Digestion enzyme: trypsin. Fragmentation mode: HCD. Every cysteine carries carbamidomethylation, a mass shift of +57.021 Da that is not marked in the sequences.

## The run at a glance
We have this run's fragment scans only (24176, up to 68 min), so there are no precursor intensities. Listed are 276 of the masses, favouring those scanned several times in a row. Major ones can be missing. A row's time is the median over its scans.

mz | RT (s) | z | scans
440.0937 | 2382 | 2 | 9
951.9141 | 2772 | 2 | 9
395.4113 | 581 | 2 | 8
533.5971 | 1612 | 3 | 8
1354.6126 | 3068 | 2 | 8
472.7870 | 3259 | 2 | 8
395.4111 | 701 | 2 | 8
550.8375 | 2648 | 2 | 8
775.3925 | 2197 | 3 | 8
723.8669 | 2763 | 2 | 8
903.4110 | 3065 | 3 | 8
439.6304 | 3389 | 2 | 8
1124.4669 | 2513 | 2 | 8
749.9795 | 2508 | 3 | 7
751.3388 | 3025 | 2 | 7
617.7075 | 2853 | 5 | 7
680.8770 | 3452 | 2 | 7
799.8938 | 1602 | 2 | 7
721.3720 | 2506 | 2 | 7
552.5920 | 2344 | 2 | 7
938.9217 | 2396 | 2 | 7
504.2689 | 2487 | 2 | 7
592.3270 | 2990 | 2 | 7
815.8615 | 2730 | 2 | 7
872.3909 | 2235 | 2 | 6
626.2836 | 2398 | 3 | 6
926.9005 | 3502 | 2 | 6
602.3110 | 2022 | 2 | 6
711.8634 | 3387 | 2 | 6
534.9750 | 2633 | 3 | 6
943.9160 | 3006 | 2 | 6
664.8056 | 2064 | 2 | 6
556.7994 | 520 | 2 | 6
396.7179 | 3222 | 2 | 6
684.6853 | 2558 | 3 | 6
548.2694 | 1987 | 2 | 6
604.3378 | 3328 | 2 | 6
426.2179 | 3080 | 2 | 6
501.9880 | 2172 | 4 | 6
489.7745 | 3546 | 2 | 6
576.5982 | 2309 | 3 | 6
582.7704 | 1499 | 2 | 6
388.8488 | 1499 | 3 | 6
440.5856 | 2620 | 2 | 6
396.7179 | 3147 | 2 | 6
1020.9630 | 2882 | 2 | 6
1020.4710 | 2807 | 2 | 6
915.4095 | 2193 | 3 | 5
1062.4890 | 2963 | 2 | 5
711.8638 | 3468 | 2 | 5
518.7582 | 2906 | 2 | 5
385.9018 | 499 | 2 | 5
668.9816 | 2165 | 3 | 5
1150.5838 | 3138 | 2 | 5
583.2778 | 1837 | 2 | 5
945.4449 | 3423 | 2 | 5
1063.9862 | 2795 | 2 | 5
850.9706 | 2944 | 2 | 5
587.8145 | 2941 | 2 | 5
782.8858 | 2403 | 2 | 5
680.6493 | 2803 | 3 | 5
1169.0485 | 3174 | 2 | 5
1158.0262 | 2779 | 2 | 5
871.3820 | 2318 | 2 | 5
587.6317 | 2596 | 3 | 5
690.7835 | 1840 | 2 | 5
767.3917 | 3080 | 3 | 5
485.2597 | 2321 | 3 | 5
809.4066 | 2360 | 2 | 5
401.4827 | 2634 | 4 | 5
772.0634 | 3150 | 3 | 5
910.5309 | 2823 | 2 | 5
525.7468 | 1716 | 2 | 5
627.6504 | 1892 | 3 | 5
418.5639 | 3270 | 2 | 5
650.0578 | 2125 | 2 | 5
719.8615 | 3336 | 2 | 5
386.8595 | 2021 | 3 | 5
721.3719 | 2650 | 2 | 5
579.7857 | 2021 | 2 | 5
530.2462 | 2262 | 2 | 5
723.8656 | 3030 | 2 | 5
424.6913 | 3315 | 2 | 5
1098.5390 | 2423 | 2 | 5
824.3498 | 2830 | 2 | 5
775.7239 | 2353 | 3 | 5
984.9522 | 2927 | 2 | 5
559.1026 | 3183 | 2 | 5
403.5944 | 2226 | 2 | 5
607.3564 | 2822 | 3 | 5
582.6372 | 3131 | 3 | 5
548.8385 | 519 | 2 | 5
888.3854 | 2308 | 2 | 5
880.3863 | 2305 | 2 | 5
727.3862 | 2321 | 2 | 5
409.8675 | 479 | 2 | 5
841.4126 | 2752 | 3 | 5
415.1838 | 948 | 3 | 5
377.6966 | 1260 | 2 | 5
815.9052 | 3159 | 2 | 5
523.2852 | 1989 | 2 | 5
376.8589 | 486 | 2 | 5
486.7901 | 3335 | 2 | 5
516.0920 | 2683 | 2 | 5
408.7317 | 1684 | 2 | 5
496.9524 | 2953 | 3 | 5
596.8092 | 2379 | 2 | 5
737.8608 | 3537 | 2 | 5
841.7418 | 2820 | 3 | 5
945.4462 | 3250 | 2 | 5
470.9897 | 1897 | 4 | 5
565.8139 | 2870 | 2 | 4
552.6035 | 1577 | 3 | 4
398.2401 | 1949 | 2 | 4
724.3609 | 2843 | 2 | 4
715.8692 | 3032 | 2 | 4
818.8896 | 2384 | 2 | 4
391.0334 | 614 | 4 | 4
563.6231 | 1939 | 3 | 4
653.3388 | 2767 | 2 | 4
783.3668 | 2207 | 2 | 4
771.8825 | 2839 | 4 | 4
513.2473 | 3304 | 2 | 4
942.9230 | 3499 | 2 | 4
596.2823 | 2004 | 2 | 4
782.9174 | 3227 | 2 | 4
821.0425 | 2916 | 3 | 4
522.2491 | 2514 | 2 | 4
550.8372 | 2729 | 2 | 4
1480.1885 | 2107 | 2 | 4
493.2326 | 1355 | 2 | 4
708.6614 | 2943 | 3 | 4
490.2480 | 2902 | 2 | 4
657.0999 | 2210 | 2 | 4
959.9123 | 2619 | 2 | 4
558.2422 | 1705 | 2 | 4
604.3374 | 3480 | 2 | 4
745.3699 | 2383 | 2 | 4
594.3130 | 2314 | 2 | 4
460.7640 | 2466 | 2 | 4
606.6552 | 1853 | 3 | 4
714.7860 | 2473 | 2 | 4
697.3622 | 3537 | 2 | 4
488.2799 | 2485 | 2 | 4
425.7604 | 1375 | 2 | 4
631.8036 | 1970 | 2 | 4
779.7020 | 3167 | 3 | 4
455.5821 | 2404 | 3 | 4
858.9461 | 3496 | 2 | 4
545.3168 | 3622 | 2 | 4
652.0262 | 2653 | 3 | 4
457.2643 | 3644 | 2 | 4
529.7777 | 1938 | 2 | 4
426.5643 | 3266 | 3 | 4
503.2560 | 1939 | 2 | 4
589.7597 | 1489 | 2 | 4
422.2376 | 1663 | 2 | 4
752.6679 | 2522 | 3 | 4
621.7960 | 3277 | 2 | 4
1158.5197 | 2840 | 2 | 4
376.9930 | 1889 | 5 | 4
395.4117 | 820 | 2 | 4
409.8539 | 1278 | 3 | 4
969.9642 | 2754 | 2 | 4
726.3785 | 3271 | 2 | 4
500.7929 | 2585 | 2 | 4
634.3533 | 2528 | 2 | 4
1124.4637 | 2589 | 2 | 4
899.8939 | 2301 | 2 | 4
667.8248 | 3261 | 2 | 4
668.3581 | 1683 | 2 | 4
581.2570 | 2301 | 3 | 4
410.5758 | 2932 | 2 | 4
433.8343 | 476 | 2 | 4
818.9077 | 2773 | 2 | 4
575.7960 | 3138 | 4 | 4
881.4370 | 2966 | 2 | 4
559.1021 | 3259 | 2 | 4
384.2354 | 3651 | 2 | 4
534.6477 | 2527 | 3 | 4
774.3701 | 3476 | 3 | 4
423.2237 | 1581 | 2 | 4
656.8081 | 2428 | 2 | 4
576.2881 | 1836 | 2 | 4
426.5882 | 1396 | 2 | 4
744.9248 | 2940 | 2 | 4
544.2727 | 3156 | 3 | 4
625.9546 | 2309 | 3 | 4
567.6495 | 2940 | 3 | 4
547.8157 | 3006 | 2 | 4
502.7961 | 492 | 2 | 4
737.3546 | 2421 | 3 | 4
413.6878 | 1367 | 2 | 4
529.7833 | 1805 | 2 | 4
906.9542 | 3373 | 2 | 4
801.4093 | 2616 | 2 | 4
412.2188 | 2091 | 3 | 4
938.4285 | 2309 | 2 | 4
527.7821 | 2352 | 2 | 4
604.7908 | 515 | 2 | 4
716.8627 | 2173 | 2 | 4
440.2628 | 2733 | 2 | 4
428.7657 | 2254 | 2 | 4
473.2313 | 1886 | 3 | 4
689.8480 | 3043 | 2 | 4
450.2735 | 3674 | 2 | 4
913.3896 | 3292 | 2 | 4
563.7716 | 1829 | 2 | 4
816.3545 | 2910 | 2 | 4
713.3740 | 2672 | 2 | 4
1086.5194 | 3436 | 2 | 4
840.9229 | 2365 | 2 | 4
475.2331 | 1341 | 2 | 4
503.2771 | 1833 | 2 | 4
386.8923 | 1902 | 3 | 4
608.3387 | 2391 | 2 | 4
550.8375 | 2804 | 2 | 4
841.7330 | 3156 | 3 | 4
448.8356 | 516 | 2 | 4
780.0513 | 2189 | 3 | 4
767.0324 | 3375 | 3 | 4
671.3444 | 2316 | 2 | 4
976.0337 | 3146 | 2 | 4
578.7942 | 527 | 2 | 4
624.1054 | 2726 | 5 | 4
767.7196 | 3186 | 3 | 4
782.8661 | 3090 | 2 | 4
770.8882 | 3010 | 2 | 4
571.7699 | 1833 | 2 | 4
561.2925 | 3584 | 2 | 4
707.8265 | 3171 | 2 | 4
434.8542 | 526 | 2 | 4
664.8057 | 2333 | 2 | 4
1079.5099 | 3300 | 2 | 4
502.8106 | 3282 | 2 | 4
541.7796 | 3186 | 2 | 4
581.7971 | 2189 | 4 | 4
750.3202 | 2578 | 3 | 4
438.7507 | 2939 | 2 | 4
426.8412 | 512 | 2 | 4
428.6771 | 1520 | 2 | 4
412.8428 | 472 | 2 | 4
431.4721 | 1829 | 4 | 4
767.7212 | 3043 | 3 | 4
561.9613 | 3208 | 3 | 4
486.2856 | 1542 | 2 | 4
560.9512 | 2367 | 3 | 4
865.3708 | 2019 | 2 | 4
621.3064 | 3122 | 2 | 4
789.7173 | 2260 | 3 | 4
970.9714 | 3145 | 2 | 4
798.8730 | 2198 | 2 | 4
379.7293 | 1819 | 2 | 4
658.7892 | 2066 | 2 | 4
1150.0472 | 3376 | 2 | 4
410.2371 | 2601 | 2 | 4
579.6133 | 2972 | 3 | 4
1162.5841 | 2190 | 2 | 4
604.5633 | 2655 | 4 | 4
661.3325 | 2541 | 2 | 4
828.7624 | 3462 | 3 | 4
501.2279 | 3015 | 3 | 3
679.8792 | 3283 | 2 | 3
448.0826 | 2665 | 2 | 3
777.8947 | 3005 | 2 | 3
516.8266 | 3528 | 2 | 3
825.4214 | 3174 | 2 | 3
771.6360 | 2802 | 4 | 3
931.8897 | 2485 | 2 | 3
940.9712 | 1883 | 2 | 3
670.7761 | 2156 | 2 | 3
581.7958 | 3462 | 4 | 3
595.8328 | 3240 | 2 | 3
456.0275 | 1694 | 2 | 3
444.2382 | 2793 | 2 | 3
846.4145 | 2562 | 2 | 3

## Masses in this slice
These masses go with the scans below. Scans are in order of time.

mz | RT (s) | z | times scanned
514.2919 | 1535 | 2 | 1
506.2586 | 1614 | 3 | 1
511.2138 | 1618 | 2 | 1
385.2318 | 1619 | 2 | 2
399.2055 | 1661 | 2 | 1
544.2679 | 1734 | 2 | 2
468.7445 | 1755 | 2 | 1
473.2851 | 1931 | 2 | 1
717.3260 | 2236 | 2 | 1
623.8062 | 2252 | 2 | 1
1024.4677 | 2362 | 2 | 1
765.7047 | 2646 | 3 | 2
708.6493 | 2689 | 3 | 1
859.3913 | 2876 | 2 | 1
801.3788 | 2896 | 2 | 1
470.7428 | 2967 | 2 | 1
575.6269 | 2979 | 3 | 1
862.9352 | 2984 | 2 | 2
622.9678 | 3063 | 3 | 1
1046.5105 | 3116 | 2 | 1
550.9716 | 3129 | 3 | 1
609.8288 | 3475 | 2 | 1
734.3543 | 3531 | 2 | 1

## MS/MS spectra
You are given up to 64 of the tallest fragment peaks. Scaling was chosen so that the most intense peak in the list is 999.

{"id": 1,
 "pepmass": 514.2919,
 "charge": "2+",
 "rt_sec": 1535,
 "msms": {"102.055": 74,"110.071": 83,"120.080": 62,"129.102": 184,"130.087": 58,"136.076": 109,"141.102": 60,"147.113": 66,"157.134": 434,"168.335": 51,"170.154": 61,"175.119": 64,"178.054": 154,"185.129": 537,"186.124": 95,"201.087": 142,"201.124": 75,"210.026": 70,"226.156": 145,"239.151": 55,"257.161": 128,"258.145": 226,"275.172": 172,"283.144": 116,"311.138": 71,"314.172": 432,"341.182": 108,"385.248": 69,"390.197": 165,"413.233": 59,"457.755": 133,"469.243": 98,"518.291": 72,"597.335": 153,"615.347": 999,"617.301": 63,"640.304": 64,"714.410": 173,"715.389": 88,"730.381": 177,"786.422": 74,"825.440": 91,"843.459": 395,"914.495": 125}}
Fragment ions:
147.11	y1
275.17	y2
390.20	y3
518.29	y4
615.35	y5
714.41	y6
843.46	y7
914.50	y8
457.76	y8^2+
185.13	b2
314.17	b3
413.23	b4
129.10	y1-18
130.09	y1-17
257.16	y2-18
258.15	y2-17
597.34	y5-18
825.44	y7-18
157.13	a2
201.09	int(AE)
226.16	int(PK)
341.18	int(PKD)
469.24	int(PKDQ)
102.06	Imm-E
Best match: LAEVPKDQK
Chance of being right: 99%
Also possible: none found

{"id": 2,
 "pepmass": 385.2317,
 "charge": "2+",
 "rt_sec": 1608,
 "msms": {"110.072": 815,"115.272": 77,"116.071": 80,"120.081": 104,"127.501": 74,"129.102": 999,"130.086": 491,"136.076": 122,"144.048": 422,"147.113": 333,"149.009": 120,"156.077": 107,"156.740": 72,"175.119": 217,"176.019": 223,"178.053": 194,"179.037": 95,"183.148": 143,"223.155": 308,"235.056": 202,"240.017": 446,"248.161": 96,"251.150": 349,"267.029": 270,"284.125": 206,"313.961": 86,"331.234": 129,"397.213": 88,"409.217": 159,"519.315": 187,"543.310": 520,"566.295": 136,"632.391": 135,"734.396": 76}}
Fragment ions:
147.11	y1
248.16	y2
519.32	y5
632.39	y6
251.15	b2
409.22	b4
129.10	y1-18
130.09	y1-17
223.16	a2
110.07	Imm-H
Best match: HLASLTK
Chance of being right: 95%
Also possible: none found

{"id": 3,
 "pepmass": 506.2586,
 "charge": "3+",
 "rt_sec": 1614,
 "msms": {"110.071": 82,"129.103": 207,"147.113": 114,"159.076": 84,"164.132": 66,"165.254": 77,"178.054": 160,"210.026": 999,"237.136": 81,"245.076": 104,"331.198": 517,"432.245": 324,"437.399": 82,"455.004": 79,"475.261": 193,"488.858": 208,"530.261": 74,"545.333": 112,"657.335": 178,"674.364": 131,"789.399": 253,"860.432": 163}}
Fragment ions:
147.11	y1
331.20	y3
432.25	y4
545.33	y5
674.36	y6
789.40	y7
860.43	y8
530.26	y10^2+
657.34	b7
129.10	y1-18
245.08	int(DE)
Best match: SKGNAQAADEITPSK
Chance of being right: 99%
Also possible: none found

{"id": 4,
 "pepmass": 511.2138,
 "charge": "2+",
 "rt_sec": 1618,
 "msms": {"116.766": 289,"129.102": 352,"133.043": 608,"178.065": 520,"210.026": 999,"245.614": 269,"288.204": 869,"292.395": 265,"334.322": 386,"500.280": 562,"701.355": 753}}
Fragment ions:
288.20	y2
500.28	y4
701.36	y6
133.04	a1
Best match: CCSNPDLR
Chance of being right: 90%
Also possible: none found

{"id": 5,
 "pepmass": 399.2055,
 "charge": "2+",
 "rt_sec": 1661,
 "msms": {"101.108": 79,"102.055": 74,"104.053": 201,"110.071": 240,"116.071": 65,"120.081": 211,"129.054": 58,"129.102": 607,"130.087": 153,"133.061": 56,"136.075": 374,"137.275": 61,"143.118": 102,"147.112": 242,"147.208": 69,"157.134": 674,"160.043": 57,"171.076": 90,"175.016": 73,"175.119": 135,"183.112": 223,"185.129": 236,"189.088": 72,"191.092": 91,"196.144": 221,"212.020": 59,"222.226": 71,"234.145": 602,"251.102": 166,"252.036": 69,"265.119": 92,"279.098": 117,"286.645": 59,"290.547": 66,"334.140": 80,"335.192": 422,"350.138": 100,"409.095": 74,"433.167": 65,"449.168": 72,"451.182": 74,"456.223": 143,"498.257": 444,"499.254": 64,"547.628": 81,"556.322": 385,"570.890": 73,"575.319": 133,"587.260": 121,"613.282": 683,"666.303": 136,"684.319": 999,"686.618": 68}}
Fragment ions:
147.11	y1
234.15	y2
335.19	y3
498.26	y4
613.28	y5
684.32	y6
185.13	b2
129.10	y1-18
130.09	y1-17
666.30	y6-18
157.13	a2
171.08	int(TS-18)
189.09	int(TS)
251.10	int(DY-28)
265.12	int(YT)
279.10	int(DY)
451.18	int(ADYT)
101.11	Imm-K
136.08	Imm-Y
Best match: LADYTSK
Chance of being right: 99%
Also possible: none found

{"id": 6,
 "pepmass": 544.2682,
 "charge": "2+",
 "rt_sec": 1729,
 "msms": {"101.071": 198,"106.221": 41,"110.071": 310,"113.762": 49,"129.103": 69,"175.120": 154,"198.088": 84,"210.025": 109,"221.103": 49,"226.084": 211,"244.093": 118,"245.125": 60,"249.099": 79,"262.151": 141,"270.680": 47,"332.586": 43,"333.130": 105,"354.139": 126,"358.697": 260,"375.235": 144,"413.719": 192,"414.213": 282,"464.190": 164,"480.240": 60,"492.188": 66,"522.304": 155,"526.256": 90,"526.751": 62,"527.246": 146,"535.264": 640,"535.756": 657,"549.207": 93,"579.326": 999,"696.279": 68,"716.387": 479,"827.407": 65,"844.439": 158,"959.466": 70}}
Fragment ions:
175.12	y1
262.15	y2
375.24	y3
522.30	y4
579.33	y5
716.39	y6
358.70	y6^2+
844.44	y7
959.47	y8
480.24	y8^2+
244.09	b2
245.13	y2-17
413.72	y7-18^2+
414.21	y7-17^2+
226.08	b2-18
354.14	b3-18
492.19	b4-17
549.21	b5-17
696.28	b6-17
101.07	a1
535.26	precursor-18^2+
535.76	precursor-17^2+
110.07	Imm-H
Best match: QDQHGFISR
Chance of being right: 99%
Also possible: none found

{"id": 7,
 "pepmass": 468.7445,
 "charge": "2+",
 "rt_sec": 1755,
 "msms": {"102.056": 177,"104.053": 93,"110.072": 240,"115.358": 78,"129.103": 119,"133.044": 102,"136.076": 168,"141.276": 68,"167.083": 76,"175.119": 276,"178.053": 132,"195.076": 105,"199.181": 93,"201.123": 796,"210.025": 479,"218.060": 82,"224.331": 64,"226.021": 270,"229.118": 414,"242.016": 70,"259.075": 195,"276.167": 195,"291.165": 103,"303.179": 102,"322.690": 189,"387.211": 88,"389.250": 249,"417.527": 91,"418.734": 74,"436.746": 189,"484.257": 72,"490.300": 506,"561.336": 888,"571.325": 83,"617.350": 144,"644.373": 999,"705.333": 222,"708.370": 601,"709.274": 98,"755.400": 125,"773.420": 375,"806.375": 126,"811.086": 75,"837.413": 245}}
Fragment ions:
175.12	y1
276.17	y2
389.25	y3
490.30	y4
561.34	y5
708.37	y6
837.41	y7
229.12	b2
644.37	y6-64
773.42	y7-64
201.12	a2
436.75	precursor-64^2+
102.06	Imm-E
104.05	Imm-M
Best match: VEM[+15.9949]ATLTR
Chance of being right: 99%
Also possible: none found

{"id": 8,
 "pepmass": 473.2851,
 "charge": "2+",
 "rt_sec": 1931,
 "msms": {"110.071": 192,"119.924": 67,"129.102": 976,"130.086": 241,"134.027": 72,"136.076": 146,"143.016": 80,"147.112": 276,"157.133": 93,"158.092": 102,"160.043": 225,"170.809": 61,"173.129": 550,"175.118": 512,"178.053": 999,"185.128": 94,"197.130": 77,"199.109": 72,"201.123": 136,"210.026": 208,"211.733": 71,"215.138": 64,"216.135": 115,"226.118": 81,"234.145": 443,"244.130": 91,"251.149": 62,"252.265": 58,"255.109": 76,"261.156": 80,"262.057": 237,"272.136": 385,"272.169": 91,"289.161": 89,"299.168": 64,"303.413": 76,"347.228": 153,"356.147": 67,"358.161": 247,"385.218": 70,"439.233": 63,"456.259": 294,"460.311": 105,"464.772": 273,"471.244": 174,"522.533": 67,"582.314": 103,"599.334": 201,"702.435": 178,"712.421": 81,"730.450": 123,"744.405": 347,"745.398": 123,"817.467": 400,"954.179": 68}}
Fragment ions:
147.11	y1
234.15	y2
347.23	y3
460.31	y4
702.44	y6
817.47	y7
244.13	b2
599.33	b5
712.42	b6
129.10	y1-18
130.09	y1-17
226.12	b2-18
356.15	b3-17
582.31	b5-17
216.14	a2
464.77	precursor-17^2+
358.16	int(DEI)
471.24	int(DEIL)
Best match: KDEILLSK
Chance of being right: 99%
Also possible: none found

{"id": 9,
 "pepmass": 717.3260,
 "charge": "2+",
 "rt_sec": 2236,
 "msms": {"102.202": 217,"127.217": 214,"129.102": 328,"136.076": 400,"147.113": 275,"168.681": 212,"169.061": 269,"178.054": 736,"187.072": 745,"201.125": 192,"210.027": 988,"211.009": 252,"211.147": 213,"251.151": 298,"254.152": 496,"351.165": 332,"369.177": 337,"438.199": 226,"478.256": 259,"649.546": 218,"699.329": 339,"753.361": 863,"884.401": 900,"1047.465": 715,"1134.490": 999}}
Fragment ions:
147.11	y1
753.36	y7
884.40	y8
1047.47	y9
1134.49	y10
187.07	b2
129.10	y1-18
169.06	b2-18
369.18	b4-18
201.13	int(IS)
136.08	Imm-Y
Best match: EGISYMTSSTETK
Chance of being right: 99%
Also possible: none found

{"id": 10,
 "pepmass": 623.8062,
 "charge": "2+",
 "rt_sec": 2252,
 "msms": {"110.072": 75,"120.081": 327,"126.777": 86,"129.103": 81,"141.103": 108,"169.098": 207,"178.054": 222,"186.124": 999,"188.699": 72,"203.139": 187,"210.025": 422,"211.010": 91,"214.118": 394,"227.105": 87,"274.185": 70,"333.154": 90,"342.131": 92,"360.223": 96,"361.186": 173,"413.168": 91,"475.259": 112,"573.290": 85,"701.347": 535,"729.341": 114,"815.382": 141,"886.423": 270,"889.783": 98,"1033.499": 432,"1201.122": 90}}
Fragment ions:
360.22	y4
475.26	y5
701.35	y7
815.38	y8
886.42	y9
1033.50	y10
214.12	b2
361.19	b3
129.10	y1-18
186.12	a2
333.15	int(FAN)
342.13	int(PED)
413.17	int(PEDA)
120.08	Imm-F
Best match: NVFANPEDAAAK
Chance of being right: 99%
Also possible: none found

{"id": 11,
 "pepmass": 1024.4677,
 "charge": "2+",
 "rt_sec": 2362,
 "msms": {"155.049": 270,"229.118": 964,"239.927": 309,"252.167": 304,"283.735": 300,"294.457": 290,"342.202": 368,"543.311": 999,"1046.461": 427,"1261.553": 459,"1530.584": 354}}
Fragment ions:
543.31	y5
1046.46	y10
1261.55	y12
229.12	b2
342.20	b3
Best match: VEIAESSANTGDDDTPADIK
Chance of being right: 90%
Also possible: none found

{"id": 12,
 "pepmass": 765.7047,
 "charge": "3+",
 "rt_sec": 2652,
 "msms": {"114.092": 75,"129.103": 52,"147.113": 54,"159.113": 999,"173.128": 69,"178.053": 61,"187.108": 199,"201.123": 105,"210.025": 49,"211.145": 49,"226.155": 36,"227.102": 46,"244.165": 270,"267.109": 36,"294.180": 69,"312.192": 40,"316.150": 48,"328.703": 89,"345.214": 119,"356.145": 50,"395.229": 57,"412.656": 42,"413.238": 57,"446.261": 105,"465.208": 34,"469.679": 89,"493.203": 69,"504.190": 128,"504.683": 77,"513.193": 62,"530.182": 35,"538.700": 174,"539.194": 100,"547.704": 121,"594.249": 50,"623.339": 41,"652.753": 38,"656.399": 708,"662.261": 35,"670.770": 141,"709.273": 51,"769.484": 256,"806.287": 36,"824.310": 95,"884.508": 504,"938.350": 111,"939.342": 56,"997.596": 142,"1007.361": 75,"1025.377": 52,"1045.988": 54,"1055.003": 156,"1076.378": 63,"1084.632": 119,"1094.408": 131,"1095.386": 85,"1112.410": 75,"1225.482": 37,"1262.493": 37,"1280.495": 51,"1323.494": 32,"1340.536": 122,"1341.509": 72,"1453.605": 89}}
Fragment ions:
147.11	y1
244.17	y2
345.21	y3
446.26	y4
656.40	y6
328.70	y6^2+
769.48	y7
884.51	y8
997.60	y9
1084.63	y10
1055.00	y19^2+
187.11	b2
129.10	y1-18
226.16	y2-18
1280.50	b12-18
159.11	a2
173.13	int(SI-28)
201.12	int(SI)
211.15	int(LP)
227.10	int(PE)
267.11	int(EH)
294.18	int(PLT-18)
312.19	int(PLT)
316.15	int(SID)
356.15	int(PEE)
413.24	int(PLTT)
493.20	int(PEEH)
594.25	int(PEEHT)
Best match: SVPEEHTDDNSSIDLPLTTPK
Chance of being right: 99%
Also possible: none found

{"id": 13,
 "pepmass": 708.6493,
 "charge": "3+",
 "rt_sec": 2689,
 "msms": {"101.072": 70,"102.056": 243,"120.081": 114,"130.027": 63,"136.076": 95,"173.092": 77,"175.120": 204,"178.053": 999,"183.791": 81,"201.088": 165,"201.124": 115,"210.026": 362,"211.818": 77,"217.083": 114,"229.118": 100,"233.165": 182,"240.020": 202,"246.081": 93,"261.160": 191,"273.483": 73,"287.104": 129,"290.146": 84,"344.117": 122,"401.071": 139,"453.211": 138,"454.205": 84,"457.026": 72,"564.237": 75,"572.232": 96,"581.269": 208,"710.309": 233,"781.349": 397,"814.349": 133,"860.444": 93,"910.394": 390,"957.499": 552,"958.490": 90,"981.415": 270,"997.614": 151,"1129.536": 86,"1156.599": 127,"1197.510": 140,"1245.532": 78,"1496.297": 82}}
Fragment ions:
175.12	y1
290.15	y2
453.21	y3
581.27	y4
710.31	y5
781.35	y6
910.39	y7
981.42	y8
1197.51	y10
229.12	b2
572.23	b5
814.35	b7
564.24	y4-17
201.12	a2
101.07	Imm-Q
102.06	Imm-E
136.08	Imm-Y
Best match: VENNDIELSEAEAEQYDR
Chance of being right: 99%
Also possible: none found

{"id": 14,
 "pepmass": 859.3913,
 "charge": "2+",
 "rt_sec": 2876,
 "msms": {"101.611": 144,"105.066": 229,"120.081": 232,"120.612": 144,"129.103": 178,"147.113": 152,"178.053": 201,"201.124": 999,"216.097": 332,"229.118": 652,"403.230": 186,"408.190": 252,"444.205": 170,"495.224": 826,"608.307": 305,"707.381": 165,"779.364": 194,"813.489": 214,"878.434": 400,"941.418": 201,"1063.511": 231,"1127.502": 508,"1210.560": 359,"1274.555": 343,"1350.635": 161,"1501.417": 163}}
Fragment ions:
147.11	y1
408.19	y3
495.22	y4
608.31	y5
707.38	y6
1127.50	y10
1274.56	y11
229.12	b2
444.21	b4
129.10	y1-18
1063.51	y10-64
201.12	a2
216.10	int(SQ)
120.08	Imm-F
Best match: DLSQFGESM[+15.9949]VISCTK
Chance of being right: 99%
Also possible: none found

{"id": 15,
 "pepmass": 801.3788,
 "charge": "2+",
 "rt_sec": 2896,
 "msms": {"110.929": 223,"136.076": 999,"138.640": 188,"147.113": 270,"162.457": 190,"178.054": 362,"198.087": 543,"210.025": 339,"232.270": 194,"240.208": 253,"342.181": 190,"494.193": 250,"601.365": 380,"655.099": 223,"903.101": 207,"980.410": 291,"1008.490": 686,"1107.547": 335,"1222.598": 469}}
Fragment ions:
147.11	y1
601.37	y5
1008.49	y8
1107.55	y9
1222.60	y10
494.19	b5
198.09	b3-18
136.08	Imm-Y
Best match: GSAYDVDYELNNLK via the M+1 peak
Chance of being right: 90%
Also possible: none found

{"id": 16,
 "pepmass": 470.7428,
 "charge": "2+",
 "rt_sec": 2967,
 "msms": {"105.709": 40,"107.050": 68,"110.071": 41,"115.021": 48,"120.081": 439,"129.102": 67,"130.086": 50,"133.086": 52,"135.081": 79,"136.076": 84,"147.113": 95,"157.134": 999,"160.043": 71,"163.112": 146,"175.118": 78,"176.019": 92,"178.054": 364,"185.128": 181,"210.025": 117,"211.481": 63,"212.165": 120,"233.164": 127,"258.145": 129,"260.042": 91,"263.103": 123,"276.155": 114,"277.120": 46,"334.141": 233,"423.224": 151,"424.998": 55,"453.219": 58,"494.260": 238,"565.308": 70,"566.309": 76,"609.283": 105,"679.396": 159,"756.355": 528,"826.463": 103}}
Fragment ions:
147.11	y1
276.16	y2
423.22	y3
494.26	y4
609.28	y5
756.36	y6
185.13	b2
129.10	y1-18
130.09	y1-17
258.15	y2-18
157.13	a2
263.10	int(FD)
277.12	int(FE)
334.14	int(FDA)
120.08	Imm-F
Best match: AIFDAFEK
Chance of being right: 99%
Also possible: none found

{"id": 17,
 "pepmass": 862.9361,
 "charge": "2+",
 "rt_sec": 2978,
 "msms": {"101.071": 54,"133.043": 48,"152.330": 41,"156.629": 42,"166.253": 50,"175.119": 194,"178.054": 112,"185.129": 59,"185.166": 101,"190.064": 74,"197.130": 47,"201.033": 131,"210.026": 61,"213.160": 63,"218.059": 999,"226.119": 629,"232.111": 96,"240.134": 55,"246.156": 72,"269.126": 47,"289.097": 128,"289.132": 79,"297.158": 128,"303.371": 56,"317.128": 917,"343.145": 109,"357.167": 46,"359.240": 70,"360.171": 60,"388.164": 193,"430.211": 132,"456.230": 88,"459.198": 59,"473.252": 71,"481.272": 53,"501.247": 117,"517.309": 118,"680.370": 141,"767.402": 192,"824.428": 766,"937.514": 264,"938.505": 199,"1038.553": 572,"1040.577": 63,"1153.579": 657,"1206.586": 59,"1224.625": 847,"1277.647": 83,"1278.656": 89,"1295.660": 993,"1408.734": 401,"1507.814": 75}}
Fragment ions:
175.12	y1
246.16	y2
359.24	y3
517.31	y5
680.37	y6
767.40	y7
824.43	y8
937.51	y9
1038.55	y10
1153.58	y11
1224.63	y12
1295.66	y13
1408.73	y14
1507.81	y15
218.06	b2
317.13	b3
430.21	b4
501.25	b5
1277.65	y13-18
190.06	a2
289.13	a3
473.25	a5
185.13	int(IA)
185.17	int(VI-28)
213.16	int(VI)
133.04	Imm-C(cam)
1278.66	y13-18 isotope
Best match: GCVIAADTLGSYGTLAR
Chance of being right: 99%
Also possible: none found

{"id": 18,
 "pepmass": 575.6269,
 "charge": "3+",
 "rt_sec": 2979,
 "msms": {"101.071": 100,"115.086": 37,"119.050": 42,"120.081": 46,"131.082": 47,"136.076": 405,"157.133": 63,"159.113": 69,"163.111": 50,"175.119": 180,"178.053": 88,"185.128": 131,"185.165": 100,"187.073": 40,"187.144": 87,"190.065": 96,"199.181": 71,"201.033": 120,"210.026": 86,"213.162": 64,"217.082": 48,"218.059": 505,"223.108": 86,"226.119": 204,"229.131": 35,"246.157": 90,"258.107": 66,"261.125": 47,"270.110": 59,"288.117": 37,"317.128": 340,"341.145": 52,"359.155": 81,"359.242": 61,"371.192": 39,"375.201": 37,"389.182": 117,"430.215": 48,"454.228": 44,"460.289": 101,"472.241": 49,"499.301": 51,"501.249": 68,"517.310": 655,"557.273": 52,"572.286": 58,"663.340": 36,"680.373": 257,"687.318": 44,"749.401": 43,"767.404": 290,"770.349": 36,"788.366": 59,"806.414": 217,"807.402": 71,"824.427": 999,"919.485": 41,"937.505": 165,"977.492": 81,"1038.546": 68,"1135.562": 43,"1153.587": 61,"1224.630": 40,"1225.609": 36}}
Same neutral mass as scan 17, in a different charge state and at about the same time. The peaks in common include that scan's y3, y5, y6, y7, y8, y9, y11 and y12.
Fragment ions:
175.12	y1
246.16	y2
359.24	y3
460.29	y4
517.31	y5
680.37	y6
767.40	y7
824.43	y8
937.51	y9
1153.59	y11
1224.63	y12
218.06	b2
317.13	b3
430.22	b4
501.25	b5
572.29	b6
687.32	b7
788.37	b8
229.13	y2-17
499.30	y5-18
663.34	y6-17
749.40	y7-18
375.20	y7-18^2+
806.41	y8-18
807.40	y8-17
770.35	b8-18
190.07	a2
157.13	int(IA-28)
185.13	int(IA)
185.17	int(VI-28)
187.07	int(AD)
213.16	int(VI)
217.08	int(DT)
258.11	int(AAD)
270.11	int(ADT-18)
288.12	int(ADT)
359.16	int(AADT)
371.19	int(IAAD)
136.08	Imm-Y
Best match: GCVIAADTLGSYGTLAR
Chance of being right: 99%
Also possible: none found

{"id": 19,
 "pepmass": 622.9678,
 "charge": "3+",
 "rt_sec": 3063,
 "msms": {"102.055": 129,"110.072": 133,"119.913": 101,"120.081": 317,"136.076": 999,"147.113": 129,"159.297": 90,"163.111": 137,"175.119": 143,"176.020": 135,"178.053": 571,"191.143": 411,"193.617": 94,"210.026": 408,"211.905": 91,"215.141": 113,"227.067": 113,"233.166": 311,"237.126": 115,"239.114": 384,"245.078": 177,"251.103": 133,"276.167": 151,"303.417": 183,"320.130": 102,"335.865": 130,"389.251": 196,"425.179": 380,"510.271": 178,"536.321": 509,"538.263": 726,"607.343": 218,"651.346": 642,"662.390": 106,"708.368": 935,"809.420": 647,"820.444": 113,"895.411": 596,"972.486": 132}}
Fragment ions:
175.12	y1
276.17	y2
389.25	y3
536.32	y4
708.37	y6
809.42	y7
972.49	y8
239.11	b2
425.18	b4
538.26	b5
651.35	b6
895.41	b8
510.27	a5
215.14	int(IT)
227.07	int(ED-18)
245.08	int(ED)
102.06	Imm-E
110.07	Imm-H
120.08	Imm-F
136.08	Imm-Y
Best match: THADIIEDYTGDFITR
Chance of being right: 99%
Also possible: none found

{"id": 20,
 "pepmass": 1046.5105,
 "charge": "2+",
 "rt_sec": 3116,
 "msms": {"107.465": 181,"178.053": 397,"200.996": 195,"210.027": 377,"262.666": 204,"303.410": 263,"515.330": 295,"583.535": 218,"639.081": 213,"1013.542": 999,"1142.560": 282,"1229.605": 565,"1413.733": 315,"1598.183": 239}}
Fragment ions:
515.33	y5
1013.54	y11
1142.56	y12
1229.61	y13
1413.73	y15
Best match: NSIGCFALSEPGAGTDVAGIR
Chance of being right: 90%
Also possible: none found

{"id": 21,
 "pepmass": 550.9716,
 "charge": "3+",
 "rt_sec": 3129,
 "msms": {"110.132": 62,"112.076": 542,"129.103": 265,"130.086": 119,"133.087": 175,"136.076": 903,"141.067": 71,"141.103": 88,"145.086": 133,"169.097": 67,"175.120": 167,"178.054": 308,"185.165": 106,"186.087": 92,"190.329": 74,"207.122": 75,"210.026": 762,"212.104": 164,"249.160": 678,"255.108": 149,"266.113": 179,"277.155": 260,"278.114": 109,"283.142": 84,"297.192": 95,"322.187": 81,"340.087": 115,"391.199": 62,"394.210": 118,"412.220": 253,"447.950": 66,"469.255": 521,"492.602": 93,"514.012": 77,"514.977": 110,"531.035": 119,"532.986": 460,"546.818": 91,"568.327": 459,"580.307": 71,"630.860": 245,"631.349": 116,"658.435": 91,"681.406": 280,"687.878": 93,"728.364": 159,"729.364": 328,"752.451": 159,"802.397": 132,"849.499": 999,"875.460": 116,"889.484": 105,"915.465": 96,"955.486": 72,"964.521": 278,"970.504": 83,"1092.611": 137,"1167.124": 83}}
Fragment ions:
175.12	y1
322.19	y2
469.26	y3
568.33	y4
681.41	y5
752.45	y6
849.50	y7
964.52	y8
1092.61	y9
546.82	y9^2+
630.86	y11^2+
687.88	y12^2+
277.16	b2
391.20	b3
802.40	b7
970.50	b9
249.16	a2
141.10	int(PA-28)
169.10	int(PA)
212.10	int(NP)
278.11	int(YN)
283.14	int(NPA)
297.19	int(PAK)
394.21	int(VFF)
412.22	int(PAKD)
580.31	int(PAKDPA)
136.08	Imm-Y
Best match: LYNPAKDPALVFFR
Chance of being right: 99%
Also possible: none found

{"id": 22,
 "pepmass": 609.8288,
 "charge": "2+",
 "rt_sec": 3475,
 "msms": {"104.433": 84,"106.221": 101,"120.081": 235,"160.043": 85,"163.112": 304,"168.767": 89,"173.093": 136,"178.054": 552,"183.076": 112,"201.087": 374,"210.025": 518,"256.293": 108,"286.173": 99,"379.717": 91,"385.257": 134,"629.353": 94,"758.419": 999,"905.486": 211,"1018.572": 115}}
Fragment ions:
385.26	y3
758.42	y6
379.72	y6^2+
905.49	y7
1018.57	y8
201.09	b2
183.08	b2-18
173.09	a2
286.17	a3
120.08	Imm-F
Best match: EALFPFEPIR
Chance of being right: 90%
Also possible: none found

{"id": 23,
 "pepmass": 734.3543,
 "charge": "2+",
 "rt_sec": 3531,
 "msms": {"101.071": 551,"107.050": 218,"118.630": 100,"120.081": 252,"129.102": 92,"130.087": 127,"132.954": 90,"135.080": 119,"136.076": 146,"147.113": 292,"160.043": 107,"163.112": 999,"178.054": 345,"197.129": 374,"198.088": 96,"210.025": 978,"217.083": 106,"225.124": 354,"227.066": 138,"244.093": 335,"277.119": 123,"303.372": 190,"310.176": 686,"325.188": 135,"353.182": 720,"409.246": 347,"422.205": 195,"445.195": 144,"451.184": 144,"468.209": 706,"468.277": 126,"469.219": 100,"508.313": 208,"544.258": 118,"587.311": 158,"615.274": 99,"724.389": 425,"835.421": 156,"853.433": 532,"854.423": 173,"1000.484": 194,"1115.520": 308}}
Fragment ions:
147.11	y1
310.18	y2
409.25	y3
508.31	y4
724.39	y6
853.43	y7
1115.52	y9
225.12	b2
353.18	b3
468.21	b4
615.27	b5
129.10	y1-18
130.09	y1-17
835.42	y7-18
451.18	b4-17
197.13	a2
325.19	a3
217.08	int(TD)
244.09	int(QD)
277.12	int(FE)
445.20	int(ETDV)
101.07	Imm-Q
120.08	Imm-F
136.08	Imm-Y
Best match: [-17.0265]-QLQDFETDVVYK
Chance of being right: 99%
Also possible: none found

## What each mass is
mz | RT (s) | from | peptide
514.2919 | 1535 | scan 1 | LAEVPKDQK
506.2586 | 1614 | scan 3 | SKGNAQAADEITPSK
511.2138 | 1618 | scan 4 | CCSNPDLR
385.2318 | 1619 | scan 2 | HLASLTK
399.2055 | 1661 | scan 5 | LADYTSK
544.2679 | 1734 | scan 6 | QDQHGFISR
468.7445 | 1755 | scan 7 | VEM[+15.9949]ATLTR
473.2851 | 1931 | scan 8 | KDEILLSK
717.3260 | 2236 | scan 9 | EGISYMTSSTETK
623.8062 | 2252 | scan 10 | NVFANPEDAAAK
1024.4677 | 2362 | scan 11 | VEIAESSANTGDDDTPADIK
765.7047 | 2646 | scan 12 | SVPEEHTDDNSSIDLPLTTPK
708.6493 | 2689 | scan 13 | VENNDIELSEAEAEQYDR
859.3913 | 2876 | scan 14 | DLSQFGESM[+15.9949]VISCTK
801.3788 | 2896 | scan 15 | GSAYDVDYELNNLK via the M+1 peak
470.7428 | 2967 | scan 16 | AIFDAFEK
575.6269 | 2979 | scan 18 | GCVIAADTLGSYGTLAR
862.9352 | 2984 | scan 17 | GCVIAADTLGSYGTLAR
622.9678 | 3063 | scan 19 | THADIIEDYTGDFITR
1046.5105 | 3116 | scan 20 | NSIGCFALSEPGAGTDVAGIR
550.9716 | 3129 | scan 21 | LYNPAKDPALVFFR
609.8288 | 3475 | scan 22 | EALFPFEPIR
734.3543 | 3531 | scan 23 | [-17.0265]-QLQDFETDVVYK